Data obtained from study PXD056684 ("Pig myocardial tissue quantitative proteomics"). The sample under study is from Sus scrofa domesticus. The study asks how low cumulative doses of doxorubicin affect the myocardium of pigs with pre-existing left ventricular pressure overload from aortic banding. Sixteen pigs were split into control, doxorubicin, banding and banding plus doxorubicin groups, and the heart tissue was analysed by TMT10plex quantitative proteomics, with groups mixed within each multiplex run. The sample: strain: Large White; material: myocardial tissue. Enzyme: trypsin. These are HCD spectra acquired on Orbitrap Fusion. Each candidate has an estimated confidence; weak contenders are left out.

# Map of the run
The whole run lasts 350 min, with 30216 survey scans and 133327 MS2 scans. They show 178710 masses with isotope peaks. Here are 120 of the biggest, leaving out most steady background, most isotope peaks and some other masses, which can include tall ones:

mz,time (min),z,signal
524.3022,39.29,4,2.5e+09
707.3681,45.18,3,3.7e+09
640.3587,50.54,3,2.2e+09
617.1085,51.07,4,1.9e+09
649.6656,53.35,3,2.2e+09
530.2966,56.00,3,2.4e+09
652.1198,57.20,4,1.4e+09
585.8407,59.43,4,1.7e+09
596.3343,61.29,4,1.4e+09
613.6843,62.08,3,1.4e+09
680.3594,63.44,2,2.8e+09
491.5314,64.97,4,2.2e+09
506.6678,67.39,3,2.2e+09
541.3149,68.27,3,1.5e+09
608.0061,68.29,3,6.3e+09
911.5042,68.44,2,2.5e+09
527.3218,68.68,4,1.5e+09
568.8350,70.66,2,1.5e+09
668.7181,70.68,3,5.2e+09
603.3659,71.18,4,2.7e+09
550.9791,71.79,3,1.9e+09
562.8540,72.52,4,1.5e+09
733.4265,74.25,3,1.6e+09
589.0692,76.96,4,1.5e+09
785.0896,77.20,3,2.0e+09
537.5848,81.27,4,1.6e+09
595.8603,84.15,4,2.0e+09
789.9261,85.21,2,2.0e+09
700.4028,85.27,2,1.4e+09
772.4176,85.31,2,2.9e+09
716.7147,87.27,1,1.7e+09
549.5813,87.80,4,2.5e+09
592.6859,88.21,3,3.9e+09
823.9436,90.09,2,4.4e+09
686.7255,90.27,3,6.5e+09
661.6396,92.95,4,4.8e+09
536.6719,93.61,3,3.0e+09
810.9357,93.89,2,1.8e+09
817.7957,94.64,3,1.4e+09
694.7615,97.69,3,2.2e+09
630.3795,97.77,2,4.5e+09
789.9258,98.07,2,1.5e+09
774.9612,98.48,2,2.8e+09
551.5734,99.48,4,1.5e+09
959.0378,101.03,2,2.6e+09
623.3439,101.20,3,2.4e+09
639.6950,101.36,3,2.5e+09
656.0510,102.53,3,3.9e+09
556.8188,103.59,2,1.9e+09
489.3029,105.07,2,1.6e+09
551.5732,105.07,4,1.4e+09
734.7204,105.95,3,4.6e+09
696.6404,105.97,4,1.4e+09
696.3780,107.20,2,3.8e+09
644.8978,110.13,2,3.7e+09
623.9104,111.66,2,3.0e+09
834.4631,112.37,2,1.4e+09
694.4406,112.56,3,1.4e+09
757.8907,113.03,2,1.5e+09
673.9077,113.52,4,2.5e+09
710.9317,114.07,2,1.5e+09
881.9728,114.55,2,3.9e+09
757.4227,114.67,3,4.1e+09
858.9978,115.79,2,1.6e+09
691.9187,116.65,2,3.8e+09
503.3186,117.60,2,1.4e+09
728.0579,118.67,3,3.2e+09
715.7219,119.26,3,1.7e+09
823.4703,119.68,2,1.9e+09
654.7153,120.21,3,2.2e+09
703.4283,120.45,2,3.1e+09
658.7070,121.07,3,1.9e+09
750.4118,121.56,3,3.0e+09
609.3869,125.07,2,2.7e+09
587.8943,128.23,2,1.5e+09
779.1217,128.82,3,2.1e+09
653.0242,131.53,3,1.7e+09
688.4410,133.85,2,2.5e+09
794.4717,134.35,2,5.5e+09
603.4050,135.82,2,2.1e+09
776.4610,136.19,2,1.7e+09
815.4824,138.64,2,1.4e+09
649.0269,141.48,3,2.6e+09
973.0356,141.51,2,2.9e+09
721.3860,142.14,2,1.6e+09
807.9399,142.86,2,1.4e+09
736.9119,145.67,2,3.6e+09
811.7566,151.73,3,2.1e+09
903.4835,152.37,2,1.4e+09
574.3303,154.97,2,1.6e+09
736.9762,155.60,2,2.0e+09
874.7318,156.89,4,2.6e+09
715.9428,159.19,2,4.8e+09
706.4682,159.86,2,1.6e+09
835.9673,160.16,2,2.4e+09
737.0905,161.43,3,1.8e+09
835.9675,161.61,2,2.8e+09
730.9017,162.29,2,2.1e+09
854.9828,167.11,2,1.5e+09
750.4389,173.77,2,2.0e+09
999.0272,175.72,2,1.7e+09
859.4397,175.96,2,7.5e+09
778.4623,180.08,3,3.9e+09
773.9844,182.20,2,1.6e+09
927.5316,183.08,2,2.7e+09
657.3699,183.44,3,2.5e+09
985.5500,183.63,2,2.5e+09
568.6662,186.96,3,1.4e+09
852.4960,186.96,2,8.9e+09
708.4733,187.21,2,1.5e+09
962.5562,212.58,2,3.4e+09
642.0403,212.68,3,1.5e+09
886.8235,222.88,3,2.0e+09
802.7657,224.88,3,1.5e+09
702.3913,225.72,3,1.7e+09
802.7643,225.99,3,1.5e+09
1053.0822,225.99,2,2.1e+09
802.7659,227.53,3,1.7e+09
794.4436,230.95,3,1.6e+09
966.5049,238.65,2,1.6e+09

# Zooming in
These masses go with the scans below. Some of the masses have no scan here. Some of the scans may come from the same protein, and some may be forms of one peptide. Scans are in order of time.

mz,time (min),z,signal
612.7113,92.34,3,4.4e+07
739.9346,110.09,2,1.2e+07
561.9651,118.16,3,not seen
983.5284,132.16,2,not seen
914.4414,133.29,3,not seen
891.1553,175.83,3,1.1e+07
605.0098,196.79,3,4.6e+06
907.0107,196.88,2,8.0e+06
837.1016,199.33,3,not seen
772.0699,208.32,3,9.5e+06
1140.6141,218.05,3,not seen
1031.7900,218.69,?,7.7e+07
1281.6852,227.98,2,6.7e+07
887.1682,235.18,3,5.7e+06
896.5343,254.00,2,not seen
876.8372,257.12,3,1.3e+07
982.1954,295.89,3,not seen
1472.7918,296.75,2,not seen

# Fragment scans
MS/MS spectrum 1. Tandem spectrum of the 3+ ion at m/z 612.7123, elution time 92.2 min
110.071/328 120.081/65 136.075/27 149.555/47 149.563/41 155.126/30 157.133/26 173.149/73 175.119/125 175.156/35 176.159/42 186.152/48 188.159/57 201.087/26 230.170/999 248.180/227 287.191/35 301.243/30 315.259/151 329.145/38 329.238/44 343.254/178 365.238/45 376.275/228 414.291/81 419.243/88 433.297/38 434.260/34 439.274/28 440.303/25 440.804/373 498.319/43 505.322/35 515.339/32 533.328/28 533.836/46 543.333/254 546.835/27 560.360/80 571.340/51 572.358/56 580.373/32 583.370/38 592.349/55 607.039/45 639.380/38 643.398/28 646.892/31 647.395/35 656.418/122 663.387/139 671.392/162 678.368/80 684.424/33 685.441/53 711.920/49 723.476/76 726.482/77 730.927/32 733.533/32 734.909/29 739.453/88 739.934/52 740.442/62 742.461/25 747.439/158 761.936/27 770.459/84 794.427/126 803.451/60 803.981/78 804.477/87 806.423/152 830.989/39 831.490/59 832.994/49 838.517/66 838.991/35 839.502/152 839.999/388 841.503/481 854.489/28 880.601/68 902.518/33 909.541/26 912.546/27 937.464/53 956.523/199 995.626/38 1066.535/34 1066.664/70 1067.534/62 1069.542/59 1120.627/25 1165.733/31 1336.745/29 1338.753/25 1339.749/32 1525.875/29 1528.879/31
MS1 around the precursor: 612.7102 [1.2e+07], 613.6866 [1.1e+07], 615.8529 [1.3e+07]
Peak identities: 376.275 = y1 +K[TMT6plex] | 733.533 = y2 +K[TMT6plex] | 880.601 = y3 +F | 440.804 = y3^2+ | 995.626 = y4 +D | 498.319 = y4^2+ | 1066.664 = y5 +A | 533.836 = y5^2+ | 1165.733 = y6 +V | 583.370 = y6^2+ | 647.395 = y7^2+ +Q | 711.920 = y8^2+ +E | 747.439 = y9^2+ +A | 343.254 = b1 +[TMT6plex]-I | 414.291 = b2 +A | 543.333 = b3 +E | 671.392 = b4 +Q | 770.459 = b5 +V | 841.503 = b6 +A | 956.523 = b7 +D | 730.927 = b9^2+ +FK[TMT6plex] | 315.259 = a1 | 515.339 = a3 | 643.398 = a4 | 742.461 = a5 | 607.039 = prec-NH3^3+ | 329.145 = AEQ internal | 120.081 = imm. F | 230.170 = tag ion
Sequence: [TMT6plex]-IAEQVADFK[TMT6plex]K[TMT6plex]
Probability: 99%
Probable co-eluting peptide: [TMT6plex]-GFVSADMIR [z=2] - 175.119 = y1 | 419.243 = y3 | 434.260 = b2 | 533.328 = b3 | 806.423 = b6 | 937.464 = b7

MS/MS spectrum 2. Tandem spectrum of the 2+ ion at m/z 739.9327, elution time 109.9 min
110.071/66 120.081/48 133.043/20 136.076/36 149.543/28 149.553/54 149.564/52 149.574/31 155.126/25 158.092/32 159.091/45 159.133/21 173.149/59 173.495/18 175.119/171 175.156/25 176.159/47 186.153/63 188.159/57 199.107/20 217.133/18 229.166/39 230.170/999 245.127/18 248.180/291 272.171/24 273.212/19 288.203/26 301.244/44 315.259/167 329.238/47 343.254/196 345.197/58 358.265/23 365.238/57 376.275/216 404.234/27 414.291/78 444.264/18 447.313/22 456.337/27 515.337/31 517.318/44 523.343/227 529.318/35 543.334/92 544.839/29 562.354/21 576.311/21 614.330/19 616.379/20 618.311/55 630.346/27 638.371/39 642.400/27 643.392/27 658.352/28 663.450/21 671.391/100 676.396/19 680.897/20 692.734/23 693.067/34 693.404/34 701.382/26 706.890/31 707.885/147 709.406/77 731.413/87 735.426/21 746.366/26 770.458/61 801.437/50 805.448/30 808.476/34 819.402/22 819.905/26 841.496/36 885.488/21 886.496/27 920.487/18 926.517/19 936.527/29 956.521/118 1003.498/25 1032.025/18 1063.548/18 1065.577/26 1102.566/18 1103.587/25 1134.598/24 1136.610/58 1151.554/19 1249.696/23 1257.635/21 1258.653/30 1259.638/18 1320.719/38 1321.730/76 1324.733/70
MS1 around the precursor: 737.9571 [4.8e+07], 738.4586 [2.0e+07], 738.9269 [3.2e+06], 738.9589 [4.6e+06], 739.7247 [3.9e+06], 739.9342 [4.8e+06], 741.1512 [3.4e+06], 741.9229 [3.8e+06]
Compared with scan 1, the neutral mass is about 357.26 Da lighter. Recurring here: scan 1's b1, b2, b3, b4, b5, b6, b7 and y1. Moved by the same mass: that scan's y3 to 523.343 (y2 here), y4 to 638.371 (y3 here), y5 to 709.406 (y4 here), y6 to 808.476 (y5 here).
Peak identities: 376.275 = y1 +K[TMT6plex] | 523.343 = y2 +F | 638.371 = y3 +D | 709.406 = y4 +A | 808.476 = y5 +V | 936.527 = y6 +Q | 1065.577 = y7 +E | 1136.610 = y8 +A | 343.254 = b1 +[TMT6plex]-I | 414.291 = b2 +A | 543.334 = b3 +E | 671.391 = b4 +Q | 770.458 = b5 +V | 841.496 = b6 +A | 956.521 = b7 +D | 1103.587 = b8 +F | 358.265 = y1-H2O | 315.259 = a1 | 515.337 = a3 | 643.392 = a4 | 731.413 = prec-NH3^2+ | 120.081 = imm. F | 230.170 = tag ion
Sequence: [TMT6plex]-IAEQVADFK[TMT6plex]
Probability: 99%

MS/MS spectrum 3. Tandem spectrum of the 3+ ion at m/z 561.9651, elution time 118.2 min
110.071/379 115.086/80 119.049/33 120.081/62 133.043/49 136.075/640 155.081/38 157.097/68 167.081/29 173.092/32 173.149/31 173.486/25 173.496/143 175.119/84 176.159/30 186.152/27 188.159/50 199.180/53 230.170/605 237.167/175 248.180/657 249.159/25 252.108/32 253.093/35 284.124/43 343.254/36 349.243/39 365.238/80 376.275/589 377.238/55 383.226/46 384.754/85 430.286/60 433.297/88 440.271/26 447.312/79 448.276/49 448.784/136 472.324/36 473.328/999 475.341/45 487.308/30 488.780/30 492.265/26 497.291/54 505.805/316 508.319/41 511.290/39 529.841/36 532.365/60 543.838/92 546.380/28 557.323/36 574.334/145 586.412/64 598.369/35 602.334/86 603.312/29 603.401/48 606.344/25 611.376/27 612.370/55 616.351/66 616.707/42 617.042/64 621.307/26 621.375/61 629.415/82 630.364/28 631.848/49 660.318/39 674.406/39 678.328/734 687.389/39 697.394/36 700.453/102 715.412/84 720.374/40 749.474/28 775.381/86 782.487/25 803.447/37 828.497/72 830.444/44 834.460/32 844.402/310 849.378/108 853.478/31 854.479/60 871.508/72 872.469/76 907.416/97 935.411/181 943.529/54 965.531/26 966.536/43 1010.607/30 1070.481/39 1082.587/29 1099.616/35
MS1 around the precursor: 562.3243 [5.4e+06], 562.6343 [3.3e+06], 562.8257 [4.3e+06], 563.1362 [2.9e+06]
Peak identities: 376.275 = y1 +K[TMT6plex] | 473.328 = y2 +P | 237.167 = y2^2+ | 586.412 = y3 +L | 749.474 = y4 +Y | 377.238 = b1 +[TMT6plex]-F | 448.276 = b2 +A | 678.328 = b4 +DD | 775.381 = b5 +P | 935.411 = b6 +C[Carbamidomethyl] | 660.318 = b4-H2O | 349.243 = a1 | 907.416 = a6 | 120.081 = imm. F | 133.043 = imm. C(cam) | 136.075 = imm. Y | 230.170 = tag ion
Sequence: [TMT6plex]-FADDPC[Carbamidomethyl]YLPK[TMT6plex]
Probability: 99%

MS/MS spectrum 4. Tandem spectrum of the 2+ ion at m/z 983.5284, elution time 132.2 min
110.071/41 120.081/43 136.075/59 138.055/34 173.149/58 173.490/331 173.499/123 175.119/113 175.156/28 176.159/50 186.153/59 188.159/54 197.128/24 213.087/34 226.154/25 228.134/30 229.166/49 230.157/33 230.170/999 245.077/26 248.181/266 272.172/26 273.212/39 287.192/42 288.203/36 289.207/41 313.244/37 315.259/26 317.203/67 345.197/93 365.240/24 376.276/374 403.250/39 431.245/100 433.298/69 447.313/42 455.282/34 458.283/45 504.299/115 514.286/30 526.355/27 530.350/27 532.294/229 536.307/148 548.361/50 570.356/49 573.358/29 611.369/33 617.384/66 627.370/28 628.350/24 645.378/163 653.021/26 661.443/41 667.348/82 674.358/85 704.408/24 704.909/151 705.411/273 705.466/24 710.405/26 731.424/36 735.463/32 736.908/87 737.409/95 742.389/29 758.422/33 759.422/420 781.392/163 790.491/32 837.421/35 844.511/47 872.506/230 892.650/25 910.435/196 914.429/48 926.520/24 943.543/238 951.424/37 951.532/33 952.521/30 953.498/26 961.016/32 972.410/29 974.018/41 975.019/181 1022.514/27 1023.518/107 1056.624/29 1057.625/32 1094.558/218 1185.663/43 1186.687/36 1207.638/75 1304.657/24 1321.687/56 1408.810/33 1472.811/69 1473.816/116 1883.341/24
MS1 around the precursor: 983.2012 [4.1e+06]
Peak identities: 376.276 = y1 +K[TMT6plex] | 536.307 = y2 +C[Carbamidomethyl] | 667.348 = y3 +M | 781.392 = y4 +N | 910.435 = y5 +E | 1023.518 = y6 +I | 1094.558 = y7 +A | 1207.638 = y8 +I | 1321.687 = y9 +N | 317.203 = b1 +[TMT6plex]-S | 431.245 = b2 +N | 532.294 = b3 +T | 645.378 = b4 +L | 759.422 = b5 +N | 872.506 = b6 +I | 943.543 = b7 +A | 1056.624 = b8 +I | 1185.663 = b9 +E | 1304.657 = y9-NH3 | 514.286 = b3-H2O | 627.370 = b4-H2O | 628.350 = b4-NH3 | 742.389 = b5-NH3 | 926.520 = b7-NH3 | 289.207 = a1 | 403.250 = a2 | 504.299 = a3 | 617.384 = a4 | 731.424 = a5 | 844.511 = a6 | 975.019 = prec-NH3^2+ | 228.134 = LN internal | 230.170 = tag ion | 1057.625 = b8 isotope
Sequence: [TMT6plex]-SNTLNIAIENMC[Carbamidomethyl]K[TMT6plex]
Probability: 99%

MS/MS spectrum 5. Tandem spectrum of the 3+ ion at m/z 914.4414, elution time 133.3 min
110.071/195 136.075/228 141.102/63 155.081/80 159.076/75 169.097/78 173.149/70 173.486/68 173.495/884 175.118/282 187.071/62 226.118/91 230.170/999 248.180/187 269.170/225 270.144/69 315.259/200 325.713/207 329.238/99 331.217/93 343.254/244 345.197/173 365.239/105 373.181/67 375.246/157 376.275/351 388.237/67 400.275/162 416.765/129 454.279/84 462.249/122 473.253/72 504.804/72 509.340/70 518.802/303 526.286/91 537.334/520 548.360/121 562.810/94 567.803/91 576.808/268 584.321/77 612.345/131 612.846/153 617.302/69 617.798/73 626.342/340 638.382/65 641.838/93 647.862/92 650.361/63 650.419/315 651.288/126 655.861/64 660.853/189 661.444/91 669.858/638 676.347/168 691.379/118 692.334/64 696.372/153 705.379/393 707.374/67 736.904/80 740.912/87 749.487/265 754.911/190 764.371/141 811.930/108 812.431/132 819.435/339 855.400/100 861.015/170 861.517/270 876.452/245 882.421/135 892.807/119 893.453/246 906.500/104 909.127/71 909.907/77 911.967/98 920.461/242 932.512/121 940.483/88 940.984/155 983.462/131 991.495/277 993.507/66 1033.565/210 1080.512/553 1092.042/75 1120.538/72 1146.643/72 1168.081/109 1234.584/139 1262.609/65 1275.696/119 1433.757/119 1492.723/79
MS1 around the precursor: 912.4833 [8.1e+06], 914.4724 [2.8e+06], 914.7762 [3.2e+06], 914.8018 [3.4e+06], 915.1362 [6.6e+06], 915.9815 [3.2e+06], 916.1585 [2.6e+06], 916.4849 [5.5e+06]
Peak identities: 175.118 = y1 +R | 462.249 = y4 +GVM | 692.334 = y6 +TE | 855.400 = y7 +Y | 983.462 = y9 +GA | 1080.512 = y10 +P | 329.238 = b1 +[TMT6plex]-V | 400.275 = b2 +A | 537.334 = b3 +H | 269.170 = b3^2+ | 650.419 = b4 +I | 325.713 = b4^2+ | 749.487 = b5 +V | 375.246 = b5^2+ | 454.279 = b7^2+ +TG | 518.802 = b8^2+ +E | 584.321 = b9^2+ +M | 641.838 = b10^2+ +D | 416.765 = b6-H2O^2+ | 676.347 = b11-H2O^2+ | 509.340 = a3 | 226.118 = PGA internal | 110.071 = imm. H | 136.075 = imm. Y | 230.170 = tag ion
Sequence: [TMT6plex]-VAHIVTGEMDSYEPGAYTEGVMR
Probability: 99%

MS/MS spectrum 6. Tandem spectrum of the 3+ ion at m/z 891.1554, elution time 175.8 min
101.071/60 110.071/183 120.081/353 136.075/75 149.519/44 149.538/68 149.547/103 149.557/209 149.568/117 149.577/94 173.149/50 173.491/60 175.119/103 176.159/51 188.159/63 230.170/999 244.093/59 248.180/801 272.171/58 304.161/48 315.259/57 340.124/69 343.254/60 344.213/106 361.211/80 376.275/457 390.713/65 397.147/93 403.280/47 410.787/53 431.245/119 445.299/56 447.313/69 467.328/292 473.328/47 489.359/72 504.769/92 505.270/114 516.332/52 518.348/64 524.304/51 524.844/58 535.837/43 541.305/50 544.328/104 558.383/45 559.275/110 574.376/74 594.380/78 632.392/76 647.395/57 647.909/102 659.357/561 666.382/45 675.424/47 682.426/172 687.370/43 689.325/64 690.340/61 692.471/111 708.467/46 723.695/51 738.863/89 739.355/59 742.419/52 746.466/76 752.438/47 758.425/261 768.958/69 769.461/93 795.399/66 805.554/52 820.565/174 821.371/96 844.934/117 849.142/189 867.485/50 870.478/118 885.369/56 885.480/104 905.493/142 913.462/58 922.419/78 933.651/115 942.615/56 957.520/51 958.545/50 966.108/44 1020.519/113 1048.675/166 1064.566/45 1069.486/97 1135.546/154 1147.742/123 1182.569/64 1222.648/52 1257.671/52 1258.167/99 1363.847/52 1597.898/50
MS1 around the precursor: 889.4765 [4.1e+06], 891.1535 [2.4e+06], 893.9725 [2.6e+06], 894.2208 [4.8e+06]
Peak identities: 376.275 = y1 +K[TMT6plex] | 820.565 = y3 +SK[TMT6plex] | 410.787 = y3^2+ | 933.651 = y4 +I | 467.328 = y4^2+ | 1048.675 = y5 +D | 524.844 = y5^2+ | 1147.742 = y6 +V | 574.376 = y6^2+ | 647.909 = y7^2+ +F | 768.958 = y9^2+ +NQ | 957.520 = y12^2+ +FDD | 1064.566 = y14^2+ +DV | 344.213 = b1 +[TMT6plex]-N | 431.245 = b2 +S | 544.328 = b3 +L | 659.357 = b4 +D | 758.425 = b5 +V | 905.493 = b6 +F | 1020.519 = b7 +D | 1135.546 = b8 +D | 516.332 = a3 | 885.480 = prec-NH3^3+ | 558.383 = ISK[TMT6plex] internal | 101.071 = imm. Q | 120.081 = imm. F | 230.170 = tag ion | 769.461 = y9^2+ isotope
Sequence: [TMT6plex]-NSLDVFDDNQFVDISK[TMT6plex]K[TMT6plex]
Probability: 99%

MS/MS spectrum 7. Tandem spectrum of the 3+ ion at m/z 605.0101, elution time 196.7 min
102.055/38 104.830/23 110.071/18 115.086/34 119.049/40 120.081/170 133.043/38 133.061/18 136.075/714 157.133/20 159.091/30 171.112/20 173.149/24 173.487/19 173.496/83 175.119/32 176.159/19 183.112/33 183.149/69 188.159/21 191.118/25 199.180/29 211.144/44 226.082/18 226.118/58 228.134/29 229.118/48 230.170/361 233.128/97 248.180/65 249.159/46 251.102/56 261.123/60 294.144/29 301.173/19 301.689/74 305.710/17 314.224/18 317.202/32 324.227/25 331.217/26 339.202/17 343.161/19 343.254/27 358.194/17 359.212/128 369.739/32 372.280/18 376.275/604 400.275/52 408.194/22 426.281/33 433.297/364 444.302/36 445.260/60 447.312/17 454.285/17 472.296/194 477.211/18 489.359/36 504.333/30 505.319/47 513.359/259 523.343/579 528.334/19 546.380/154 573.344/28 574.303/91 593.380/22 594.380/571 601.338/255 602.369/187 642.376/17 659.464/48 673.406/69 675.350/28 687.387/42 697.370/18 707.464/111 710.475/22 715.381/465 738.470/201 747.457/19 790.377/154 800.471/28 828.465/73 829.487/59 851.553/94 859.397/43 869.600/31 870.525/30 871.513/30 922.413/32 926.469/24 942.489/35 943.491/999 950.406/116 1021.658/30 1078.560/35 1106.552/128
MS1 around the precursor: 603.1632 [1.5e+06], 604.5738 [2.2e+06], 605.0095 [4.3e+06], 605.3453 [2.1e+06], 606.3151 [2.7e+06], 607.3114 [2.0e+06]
Peak identities: 376.275 = y1 +K[TMT6plex] | 523.343 = y2 +F | 594.380 = y3 +A | 707.464 = y4 +L | 870.525 = y5 +Y | 359.212 = b1 +[TMT6plex]-E | 472.296 = b2 +L | 601.338 = b3 +E | 715.381 = b4 +N | 828.465 = b5 +L | 943.491 = b6 +D | 1106.552 = b7 +Y | 454.285 = b2-H2O | 697.370 = b4-H2O | 926.469 = b6-NH3 | 331.217 = a1 | 444.302 = a2 | 573.344 = a3 | 687.387 = a4 | 800.471 = a5 | 1078.560 = a7 | 228.134 = NL internal | 229.118 = LD internal | 343.161 = NLD internal | 102.055 = imm. E | 120.081 = imm. F | 136.075 = imm. Y | 230.170 = tag ion
Sequence: [TMT6plex]-ELENLDYLAFK[TMT6plex]
Probability: 99%

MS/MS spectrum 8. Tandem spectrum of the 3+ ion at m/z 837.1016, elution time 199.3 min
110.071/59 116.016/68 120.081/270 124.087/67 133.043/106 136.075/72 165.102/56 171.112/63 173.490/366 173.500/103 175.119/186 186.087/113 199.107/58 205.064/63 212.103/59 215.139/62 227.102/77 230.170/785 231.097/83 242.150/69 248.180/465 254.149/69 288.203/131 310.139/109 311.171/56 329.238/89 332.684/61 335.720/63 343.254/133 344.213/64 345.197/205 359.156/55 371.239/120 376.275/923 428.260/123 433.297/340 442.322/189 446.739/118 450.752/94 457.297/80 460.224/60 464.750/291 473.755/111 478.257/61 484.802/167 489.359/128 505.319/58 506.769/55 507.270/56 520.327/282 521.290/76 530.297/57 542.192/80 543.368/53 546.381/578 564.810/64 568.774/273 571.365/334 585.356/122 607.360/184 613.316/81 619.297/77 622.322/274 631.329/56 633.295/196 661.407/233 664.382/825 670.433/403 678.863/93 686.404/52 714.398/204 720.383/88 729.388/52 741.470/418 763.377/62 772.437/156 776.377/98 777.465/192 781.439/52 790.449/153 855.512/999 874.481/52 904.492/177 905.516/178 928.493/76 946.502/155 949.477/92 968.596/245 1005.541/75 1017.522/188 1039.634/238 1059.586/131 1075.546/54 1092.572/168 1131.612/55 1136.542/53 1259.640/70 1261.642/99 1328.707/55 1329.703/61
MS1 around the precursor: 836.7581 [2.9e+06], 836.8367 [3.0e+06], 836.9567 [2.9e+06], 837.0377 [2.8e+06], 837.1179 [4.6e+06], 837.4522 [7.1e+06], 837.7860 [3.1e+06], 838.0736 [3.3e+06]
Peak identities: 376.275 = y1 +K[TMT6plex] | 489.359 = y2 +I | 546.381 = y3 +G | 661.407 = y4 +D | 790.449 = y5 +E | 904.492 = y6 +N | 1005.541 = y7 +T | 1092.572 = y8 +S | 343.254 = b1 +[TMT6plex]-L | 442.322 = b2 +V | 571.365 = b3 +E | 670.433 = b4 +V | 741.470 = b5 +A | 855.512 = b6 +N | 968.596 = b7 +L | 1039.634 = b8 +A | 772.437 = y5-H2O | 1075.546 = y8-NH3 | 543.368 = a3 | 133.043 = imm. C(cam) | 230.170 = tag ion
Sequence: [TMT6plex]-LVEVANLAC[Carbamidomethyl]SMSTNEDGIK[TMT6plex]
Probability: 90%

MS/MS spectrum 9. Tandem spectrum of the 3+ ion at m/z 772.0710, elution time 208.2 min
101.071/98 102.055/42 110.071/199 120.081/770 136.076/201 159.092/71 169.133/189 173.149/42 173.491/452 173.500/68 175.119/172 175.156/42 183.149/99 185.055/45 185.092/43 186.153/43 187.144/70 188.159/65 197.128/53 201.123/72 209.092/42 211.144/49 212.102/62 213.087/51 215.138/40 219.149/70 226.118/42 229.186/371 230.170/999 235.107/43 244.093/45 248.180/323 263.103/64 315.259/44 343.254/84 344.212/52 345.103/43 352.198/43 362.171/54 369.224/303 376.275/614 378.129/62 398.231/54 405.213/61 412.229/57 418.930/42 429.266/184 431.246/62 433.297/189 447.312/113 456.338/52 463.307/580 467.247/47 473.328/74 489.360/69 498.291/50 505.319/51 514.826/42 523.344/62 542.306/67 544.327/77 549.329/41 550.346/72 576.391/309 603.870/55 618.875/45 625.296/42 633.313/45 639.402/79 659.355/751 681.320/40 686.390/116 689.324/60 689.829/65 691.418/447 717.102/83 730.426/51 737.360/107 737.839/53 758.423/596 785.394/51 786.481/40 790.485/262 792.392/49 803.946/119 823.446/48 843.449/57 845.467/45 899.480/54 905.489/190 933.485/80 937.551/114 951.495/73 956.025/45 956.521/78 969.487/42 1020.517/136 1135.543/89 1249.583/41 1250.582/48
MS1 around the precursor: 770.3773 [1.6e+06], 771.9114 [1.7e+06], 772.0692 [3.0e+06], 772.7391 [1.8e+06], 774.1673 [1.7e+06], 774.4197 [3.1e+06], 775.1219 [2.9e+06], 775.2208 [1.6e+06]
Compared with scan 6, this peptide measures about 357.25 Da lighter. The peaks in common include scan 6's b2, b3, b4, b5, b6, b7, b8 and y1. Moved by the same mass: scan 6's y3 to 463.307 (y2 here), y4 to 576.391 (y3 here), y5 to 691.418 (y4 here), y6 to 790.485 (y5 here).
Peak identities: 376.275 = y1 +K[TMT6plex] | 463.307 = y2 +S | 576.391 = y3 +I | 691.418 = y4 +D | 790.485 = y5 +V | 937.551 = y6 +F | 344.212 = b1 +[TMT6plex]-N | 431.246 = b2 +S | 544.327 = b3 +L | 659.355 = b4 +D | 758.423 = b5 +V | 905.489 = b6 +F | 1020.517 = b7 +D | 1135.543 = b8 +D | 1249.583 = b9 +N | 730.426 = a5 | 345.103 = DDN internal | 362.171 = DVF internal | 378.129 = FDD internal | 101.071 = imm. Q | 120.081 = imm. F | 230.170 = tag ion | 1250.582 = b9 isotope
Sequence: [TMT6plex]-NSLDVFDDNQFVDISK[TMT6plex]
Probability: 99%

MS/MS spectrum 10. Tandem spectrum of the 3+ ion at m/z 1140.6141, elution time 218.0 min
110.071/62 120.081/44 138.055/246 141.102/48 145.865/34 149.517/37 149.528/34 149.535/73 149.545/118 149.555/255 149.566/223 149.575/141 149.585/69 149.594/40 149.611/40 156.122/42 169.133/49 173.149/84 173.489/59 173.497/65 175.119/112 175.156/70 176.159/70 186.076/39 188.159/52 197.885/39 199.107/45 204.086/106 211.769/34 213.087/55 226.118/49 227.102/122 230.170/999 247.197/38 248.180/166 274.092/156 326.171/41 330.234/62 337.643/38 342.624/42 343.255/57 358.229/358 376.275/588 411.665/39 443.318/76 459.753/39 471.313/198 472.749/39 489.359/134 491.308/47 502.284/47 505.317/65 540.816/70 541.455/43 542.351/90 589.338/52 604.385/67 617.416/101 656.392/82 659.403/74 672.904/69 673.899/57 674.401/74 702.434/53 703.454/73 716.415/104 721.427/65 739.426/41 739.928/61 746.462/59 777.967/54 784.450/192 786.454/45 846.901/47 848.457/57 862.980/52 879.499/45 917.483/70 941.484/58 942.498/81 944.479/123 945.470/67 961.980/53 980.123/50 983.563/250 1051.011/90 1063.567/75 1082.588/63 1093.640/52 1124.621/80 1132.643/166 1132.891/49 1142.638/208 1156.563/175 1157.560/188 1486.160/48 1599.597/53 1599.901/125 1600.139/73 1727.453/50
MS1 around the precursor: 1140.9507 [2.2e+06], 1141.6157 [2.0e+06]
Peak identities: 376.275 = y1 +K[TMT6plex] | 489.359 = y2 +I | 617.416 = y3 +Q | 746.462 = y4 +E | 1093.640 = y7 +AYL | 1132.643 = y15^2+ | 358.229 = b1 +[TMT6plex]-Q | 471.313 = b2 +I | 542.351 = b3 +A | 656.392 = b4 +N | 784.450 = b5 +Q | 944.479 = b6 +C[Carbamidomethyl] | 1156.563 = b8 +PD | 1051.011 = b14^2+ | 330.234 = a1 | 443.318 = a2 | 945.470 = PSC[Carbamidomethyl]K[TMT6plex]QD internal | 230.170 = tag ion | 1157.560 = b8 isotope
Sequence: [TMT6plex]-QIANQC[Carbamidomethyl]PDPSC[Carbamidomethyl]K[TMT6plex]QDLLAYLEQIK[TMT6plex]
Probability: 99%

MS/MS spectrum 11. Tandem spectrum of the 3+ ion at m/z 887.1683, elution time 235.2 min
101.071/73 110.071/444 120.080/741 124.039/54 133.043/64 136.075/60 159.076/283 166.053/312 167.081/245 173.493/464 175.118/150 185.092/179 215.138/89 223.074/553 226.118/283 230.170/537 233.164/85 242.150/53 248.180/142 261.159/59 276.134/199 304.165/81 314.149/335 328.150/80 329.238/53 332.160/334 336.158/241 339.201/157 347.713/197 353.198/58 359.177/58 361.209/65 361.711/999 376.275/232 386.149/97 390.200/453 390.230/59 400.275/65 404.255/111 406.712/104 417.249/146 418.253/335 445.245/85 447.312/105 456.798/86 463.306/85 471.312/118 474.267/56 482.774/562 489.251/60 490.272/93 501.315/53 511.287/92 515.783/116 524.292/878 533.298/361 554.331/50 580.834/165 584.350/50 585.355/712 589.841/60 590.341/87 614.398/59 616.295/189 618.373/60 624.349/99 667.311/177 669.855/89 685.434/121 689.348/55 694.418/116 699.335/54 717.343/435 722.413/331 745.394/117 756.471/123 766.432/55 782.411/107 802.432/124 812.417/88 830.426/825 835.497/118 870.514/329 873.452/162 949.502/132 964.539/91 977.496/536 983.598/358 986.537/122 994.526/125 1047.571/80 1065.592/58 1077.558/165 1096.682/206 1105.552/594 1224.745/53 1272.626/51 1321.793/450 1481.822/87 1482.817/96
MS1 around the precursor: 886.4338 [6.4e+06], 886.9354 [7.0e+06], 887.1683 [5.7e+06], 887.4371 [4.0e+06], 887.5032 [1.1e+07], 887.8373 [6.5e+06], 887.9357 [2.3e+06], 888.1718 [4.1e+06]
Peak identities: 175.118 = y1 +R | 501.315 = y5 | 614.398 = y6 +L | 685.434 = y7 +A | 756.471 = y8 +A | 870.514 = y9 +N | 983.598 = y10 +I | 1096.682 = y11 +I | 1224.745 = y12 +Q | 1321.793 = y13 +P | 1481.822 = y14 +C[Carbamidomethyl] | 329.238 = b1 +[TMT6plex]-V | 400.275 = b2 +A | 471.312 = b3 +A | 585.355 = b4 +N | 722.413 = b5 +H | 361.711 = b5^2+ | 835.497 = b6 +L | 418.253 = b6^2+ | 964.539 = b7 +E | 482.774 = b7^2+ | 1065.592 = b8 +T | 533.298 = b8^2+ | 589.841 = b9^2+ +L | 669.855 = b10^2+ +C[Carbamidomethyl] | 782.411 = b12^2+ +PQ | 353.198 = b5-NH3^2+ | 1047.571 = b8-H2O | 524.292 = b8-H2O^2+ | 580.834 = b9-H2O^2+ | 694.418 = a5 | 215.138 = TL internal | 226.118 = PQ internal | 242.150 = QI internal | 339.201 = PQI internal | 386.149 = C[Carbamidomethyl]PQ internal | 101.071 = imm. Q | 110.071 = imm. H | 133.043 = imm. C(cam) | 230.170 = tag ion | 590.341 = b9^2+ isotope | 1482.817 = y14 isotope
Sequence: [TMT6plex]-VAANHLETLC[Carbamidomethyl]PQIINAALALAAR
Probability: 99%

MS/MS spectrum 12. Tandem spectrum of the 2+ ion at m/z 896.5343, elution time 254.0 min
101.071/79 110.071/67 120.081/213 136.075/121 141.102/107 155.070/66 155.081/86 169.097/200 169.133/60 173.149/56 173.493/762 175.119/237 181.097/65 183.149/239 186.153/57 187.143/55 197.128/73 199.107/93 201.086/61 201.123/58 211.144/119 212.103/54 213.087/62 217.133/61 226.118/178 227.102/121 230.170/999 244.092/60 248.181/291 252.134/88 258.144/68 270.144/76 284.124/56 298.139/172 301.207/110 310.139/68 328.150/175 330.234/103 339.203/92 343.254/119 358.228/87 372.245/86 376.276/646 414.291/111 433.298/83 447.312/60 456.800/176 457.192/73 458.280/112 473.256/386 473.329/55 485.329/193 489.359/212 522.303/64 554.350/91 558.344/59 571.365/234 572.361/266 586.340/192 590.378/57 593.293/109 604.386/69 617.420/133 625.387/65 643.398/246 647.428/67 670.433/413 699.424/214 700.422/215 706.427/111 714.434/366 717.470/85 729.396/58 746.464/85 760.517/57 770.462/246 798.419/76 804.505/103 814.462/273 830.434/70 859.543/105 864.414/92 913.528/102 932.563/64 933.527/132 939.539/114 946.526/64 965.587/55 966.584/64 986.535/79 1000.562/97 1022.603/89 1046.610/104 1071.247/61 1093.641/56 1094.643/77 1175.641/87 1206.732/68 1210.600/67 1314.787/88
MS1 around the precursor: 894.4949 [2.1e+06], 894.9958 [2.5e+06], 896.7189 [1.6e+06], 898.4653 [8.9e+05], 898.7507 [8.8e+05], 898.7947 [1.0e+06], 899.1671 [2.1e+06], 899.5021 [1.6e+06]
Relative to scan 10, the neutral mass is about 1627.77 Da lighter. The peaks in common include scan 10's b1, y1, y2, y3, y4 and y7.
Peak identities: 376.276 = y1 +K[TMT6plex] | 489.359 = y2 +I | 617.420 = y3 +Q | 746.464 = y4 +E | 859.543 = y5 +L | 1022.603 = y6 +Y | 1093.641 = y7 +A | 1206.732 = y8 +L | 358.228 = b1 +[TMT6plex]-Q | 473.256 = b2 +D | 586.340 = b3 +L | 699.424 = b4 +L | 770.462 = b5 +A | 933.527 = b6 +Y | 1046.610 = b7 +L | 1175.641 = b8 +E | 330.234 = a1 | 558.344 = a3 | 101.071 = imm. Q | 136.075 = imm. Y | 230.170 = tag ion
Sequence: [TMT6plex]-QDLLAYLEQIK[TMT6plex]
Probability: 99%

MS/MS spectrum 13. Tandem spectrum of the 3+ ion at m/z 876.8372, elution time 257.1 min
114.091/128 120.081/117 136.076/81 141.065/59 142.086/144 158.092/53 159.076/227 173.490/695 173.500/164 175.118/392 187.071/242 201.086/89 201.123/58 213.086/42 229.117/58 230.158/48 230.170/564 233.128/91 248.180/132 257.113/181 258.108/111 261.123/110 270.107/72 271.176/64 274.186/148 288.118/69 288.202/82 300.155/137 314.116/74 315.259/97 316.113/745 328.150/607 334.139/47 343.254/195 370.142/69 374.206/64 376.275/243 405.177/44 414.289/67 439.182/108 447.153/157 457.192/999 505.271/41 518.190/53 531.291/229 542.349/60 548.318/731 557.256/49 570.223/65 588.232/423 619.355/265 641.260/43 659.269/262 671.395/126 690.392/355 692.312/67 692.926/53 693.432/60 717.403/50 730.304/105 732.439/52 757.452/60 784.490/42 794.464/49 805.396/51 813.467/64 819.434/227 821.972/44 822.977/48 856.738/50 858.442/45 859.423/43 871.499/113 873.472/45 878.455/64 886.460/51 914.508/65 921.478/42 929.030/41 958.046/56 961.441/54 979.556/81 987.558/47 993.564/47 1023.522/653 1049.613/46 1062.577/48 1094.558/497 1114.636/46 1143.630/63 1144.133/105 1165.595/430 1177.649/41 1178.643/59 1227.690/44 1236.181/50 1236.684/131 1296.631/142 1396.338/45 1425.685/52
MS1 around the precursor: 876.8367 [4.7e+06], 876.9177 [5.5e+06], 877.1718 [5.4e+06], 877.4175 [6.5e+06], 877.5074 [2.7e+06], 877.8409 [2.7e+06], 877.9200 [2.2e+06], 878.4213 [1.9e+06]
Peak identities: 175.118 = y1 +R | 274.186 = y2 +V | 531.291 = y4 +QE | 873.472 = y8 | 979.556 = y16^2+ | 1143.630 = y19^2+ +AQE | 343.254 = b1 +[TMT6plex]-I | 414.289 = b2 +A | 542.349 = b3 +Q | 671.395 = b4 +E | 914.508 = b7 +ATA | 692.926 = b9^2+ +LK[TMT6plex] | 757.452 = b10^2+ +E | 821.972 = b11^2+ +E | 929.030 = b13^2+ +LT | 1049.613 = b16^2+ +GAL | 1227.690 = b19^2+ +QEV | 158.092 = y1-NH3 | 813.467 = b11-NH3^2+ | 315.259 = a1 | 230.170 = tag ion | 693.432 = b9^2+ isotope | 1144.133 = y19^2+ isotope
Sequence: [TMT6plex]-IAQEATALK[TMT6plex]EELTGALQEVR
Probability: 90%

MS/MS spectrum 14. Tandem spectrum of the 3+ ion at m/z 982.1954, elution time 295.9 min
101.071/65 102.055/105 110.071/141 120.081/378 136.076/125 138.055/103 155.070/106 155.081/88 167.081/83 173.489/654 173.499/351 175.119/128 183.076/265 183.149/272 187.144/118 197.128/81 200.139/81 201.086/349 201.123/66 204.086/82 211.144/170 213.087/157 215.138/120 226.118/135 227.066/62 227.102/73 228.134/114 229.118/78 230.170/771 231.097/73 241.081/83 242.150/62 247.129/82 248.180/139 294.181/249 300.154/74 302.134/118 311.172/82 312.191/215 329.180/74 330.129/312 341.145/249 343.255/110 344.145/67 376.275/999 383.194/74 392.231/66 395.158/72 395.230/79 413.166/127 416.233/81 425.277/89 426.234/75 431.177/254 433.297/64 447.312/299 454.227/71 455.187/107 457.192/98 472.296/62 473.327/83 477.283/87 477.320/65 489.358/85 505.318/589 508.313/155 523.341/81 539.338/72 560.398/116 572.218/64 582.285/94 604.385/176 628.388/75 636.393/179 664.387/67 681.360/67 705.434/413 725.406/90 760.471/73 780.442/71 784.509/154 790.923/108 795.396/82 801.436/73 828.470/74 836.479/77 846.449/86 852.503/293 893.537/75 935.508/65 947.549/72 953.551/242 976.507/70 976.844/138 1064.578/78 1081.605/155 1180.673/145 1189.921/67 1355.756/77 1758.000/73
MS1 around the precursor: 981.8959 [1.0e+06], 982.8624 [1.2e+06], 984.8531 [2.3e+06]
Peak identities: 376.275 = y1 +K[TMT6plex] | 505.318 = y2 +E | 604.385 = y3 +V | 705.434 = y4 +T | 852.503 = y5 +F | 953.551 = y6 +T | 477.283 = y6^2+ | 1081.605 = y7 +Q | 1180.673 = y8 +V | 201.086 = b2 +[Acetyl]-SA | 330.129 = b3 +E | 431.177 = b4 +T | 294.181 = y3-NH3^2+ | 1064.578 = y7-NH3 | 183.076 = b2-H2O | 413.166 = b4-H2O | 102.055 = a1 | 302.134 = a3 | 311.172 = TIN-H2O internal | 312.191 = TPI internal | 329.180 = TIN internal | 341.145 = PQD internal | 425.277 = PITL internal | 426.234 = TINP internal | 454.227 = PQDL internal | 455.187 = NPQD internal | 582.285 = PQDLQ internal | 681.360 = PQDLQV internal | 101.071 = imm. Q | 120.081 = imm. F | 230.170 = tag ion
Sequence: [Acetyl]-SAETPITLTINPQDLQVQTFTVEK[TMT6plex]
Probability: 90%

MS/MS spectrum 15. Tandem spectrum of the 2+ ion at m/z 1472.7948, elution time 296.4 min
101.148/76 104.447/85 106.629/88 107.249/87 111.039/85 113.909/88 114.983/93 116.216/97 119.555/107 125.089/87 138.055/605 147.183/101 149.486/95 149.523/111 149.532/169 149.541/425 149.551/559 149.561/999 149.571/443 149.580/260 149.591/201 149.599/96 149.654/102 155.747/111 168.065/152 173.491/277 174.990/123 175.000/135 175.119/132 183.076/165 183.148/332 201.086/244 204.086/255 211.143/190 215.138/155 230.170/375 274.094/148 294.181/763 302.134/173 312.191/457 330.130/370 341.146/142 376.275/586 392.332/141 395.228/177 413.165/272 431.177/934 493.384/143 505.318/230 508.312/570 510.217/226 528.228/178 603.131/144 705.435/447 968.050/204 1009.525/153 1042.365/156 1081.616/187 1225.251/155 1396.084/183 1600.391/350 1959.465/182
The same neutral mass as scan 14, in a different charge state and at about the same time. The peaks in common include that scan's b2, b3, b4, y1, y2, y4 and y7.
Peak identities: 376.275 = y1 +K[TMT6plex] | 505.318 = y2 +E | 705.435 = y4 +TV | 1081.616 = y7 +QTF | 201.086 = b2 +[Acetyl]-SA | 330.130 = b3 +E | 431.177 = b4 +T | 528.228 = b5 +P | 183.076 = b2-H2O | 413.165 = b4-H2O | 510.217 = b5-H2O | 302.134 = a3 | 294.181 = TPI-H2O internal | 312.191 = TPI internal | 341.146 = PQD internal | 230.170 = tag ion
Sequence: [Acetyl]-SAETPITLTINPQDLQVQTFTVEK[TMT6plex]
Probability: 90%

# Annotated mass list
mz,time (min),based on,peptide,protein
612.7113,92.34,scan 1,[TMT6plex]-IAEQVADFK[TMT6plex]K[TMT6plex],Catenin alpha-3 isoform X2 (A0A480P2K9)
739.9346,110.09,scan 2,[TMT6plex]-IAEQVADFK[TMT6plex],Catenin alpha-3 isoform X2 (A0A480P2K9)
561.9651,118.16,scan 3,[TMT6plex]-FADDPC[Carbamidomethyl]YLPK[TMT6plex],Catenin alpha-3 isoform X2 (A0A480P2K9)
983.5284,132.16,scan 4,[TMT6plex]-SNTLNIAIENMC[Carbamidomethyl]K[TMT6plex],Catenin alpha-3 isoform X2 (A0A480P2K9)
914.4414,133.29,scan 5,[TMT6plex]-VAHIVTGEMDSYEPGAYTEGVMR,Catenin alpha-3 isoform X2 (A0A480P2K9)
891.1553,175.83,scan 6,[TMT6plex]-NSLDVFDDNQFVDISK[TMT6plex]K[TMT6plex],Catenin alpha-3 isoform X2 (A0A480P2K9)
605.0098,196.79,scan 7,[TMT6plex]-ELENLDYLAFK[TMT6plex],Catenin alpha-3 isoform X2 (A0A480P2K9)
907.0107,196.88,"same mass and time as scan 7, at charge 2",[TMT6plex]-ELENLDYLAFK[TMT6plex],Catenin alpha-3 isoform X2 (A0A480P2K9)
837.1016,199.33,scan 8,[TMT6plex]-LVEVANLAC[Carbamidomethyl]SMSTNEDGIK[TMT6plex],Catenin alpha-3 isoform X2 (A0A480P2K9)
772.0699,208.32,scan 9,[TMT6plex]-NSLDVFDDNQFVDISK[TMT6plex],Catenin alpha-3 isoform X2 (A0A480P2K9)
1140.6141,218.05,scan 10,[TMT6plex]-QIANQC[Carbamidomethyl]PDPSC[Carbamidomethyl]K[TMT6plex]QDLLAYLEQIK[TMT6plex],Catenin alpha-3 isoform X2 (A0A480P2K9)
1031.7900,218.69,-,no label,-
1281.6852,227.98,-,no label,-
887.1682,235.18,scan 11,[TMT6plex]-VAANHLETLC[Carbamidomethyl]PQIINAALALAAR,Catenin alpha-3 isoform X2 (A0A480P2K9)
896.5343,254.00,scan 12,[TMT6plex]-QDLLAYLEQIK[TMT6plex],Catenin alpha-3 isoform X2 (A0A480P2K9)
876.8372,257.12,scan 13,[TMT6plex]-IAQEATALK[TMT6plex]EELTGALQEVR,Catenin alpha-3 isoform X2 (A0A480P2K9)
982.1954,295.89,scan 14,[Acetyl]-SAETPITLTINPQDLQVQTFTVEK[TMT6plex],Catenin alpha-3 isoform X2 (A0A480P2K9)
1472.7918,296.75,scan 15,[Acetyl]-SAETPITLTINPQDLQVQTFTVEK[TMT6plex],Catenin alpha-3 isoform X2 (A0A480P2K9)

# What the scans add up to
- Scans 1, 2, 3, 4, 5, 6, 7, 8, 9, 10, 11, 12, 13, 14 and 15: 14 peptides of Catenin alpha-3 isoform X2 (A0A480P2K9). These scans cover residues 13-36, 87-106, 119-128, 191-201, 367-379, 436-454, 458-480, 558-580, 607-623, 684-693 and 762-784 of its 906 residues.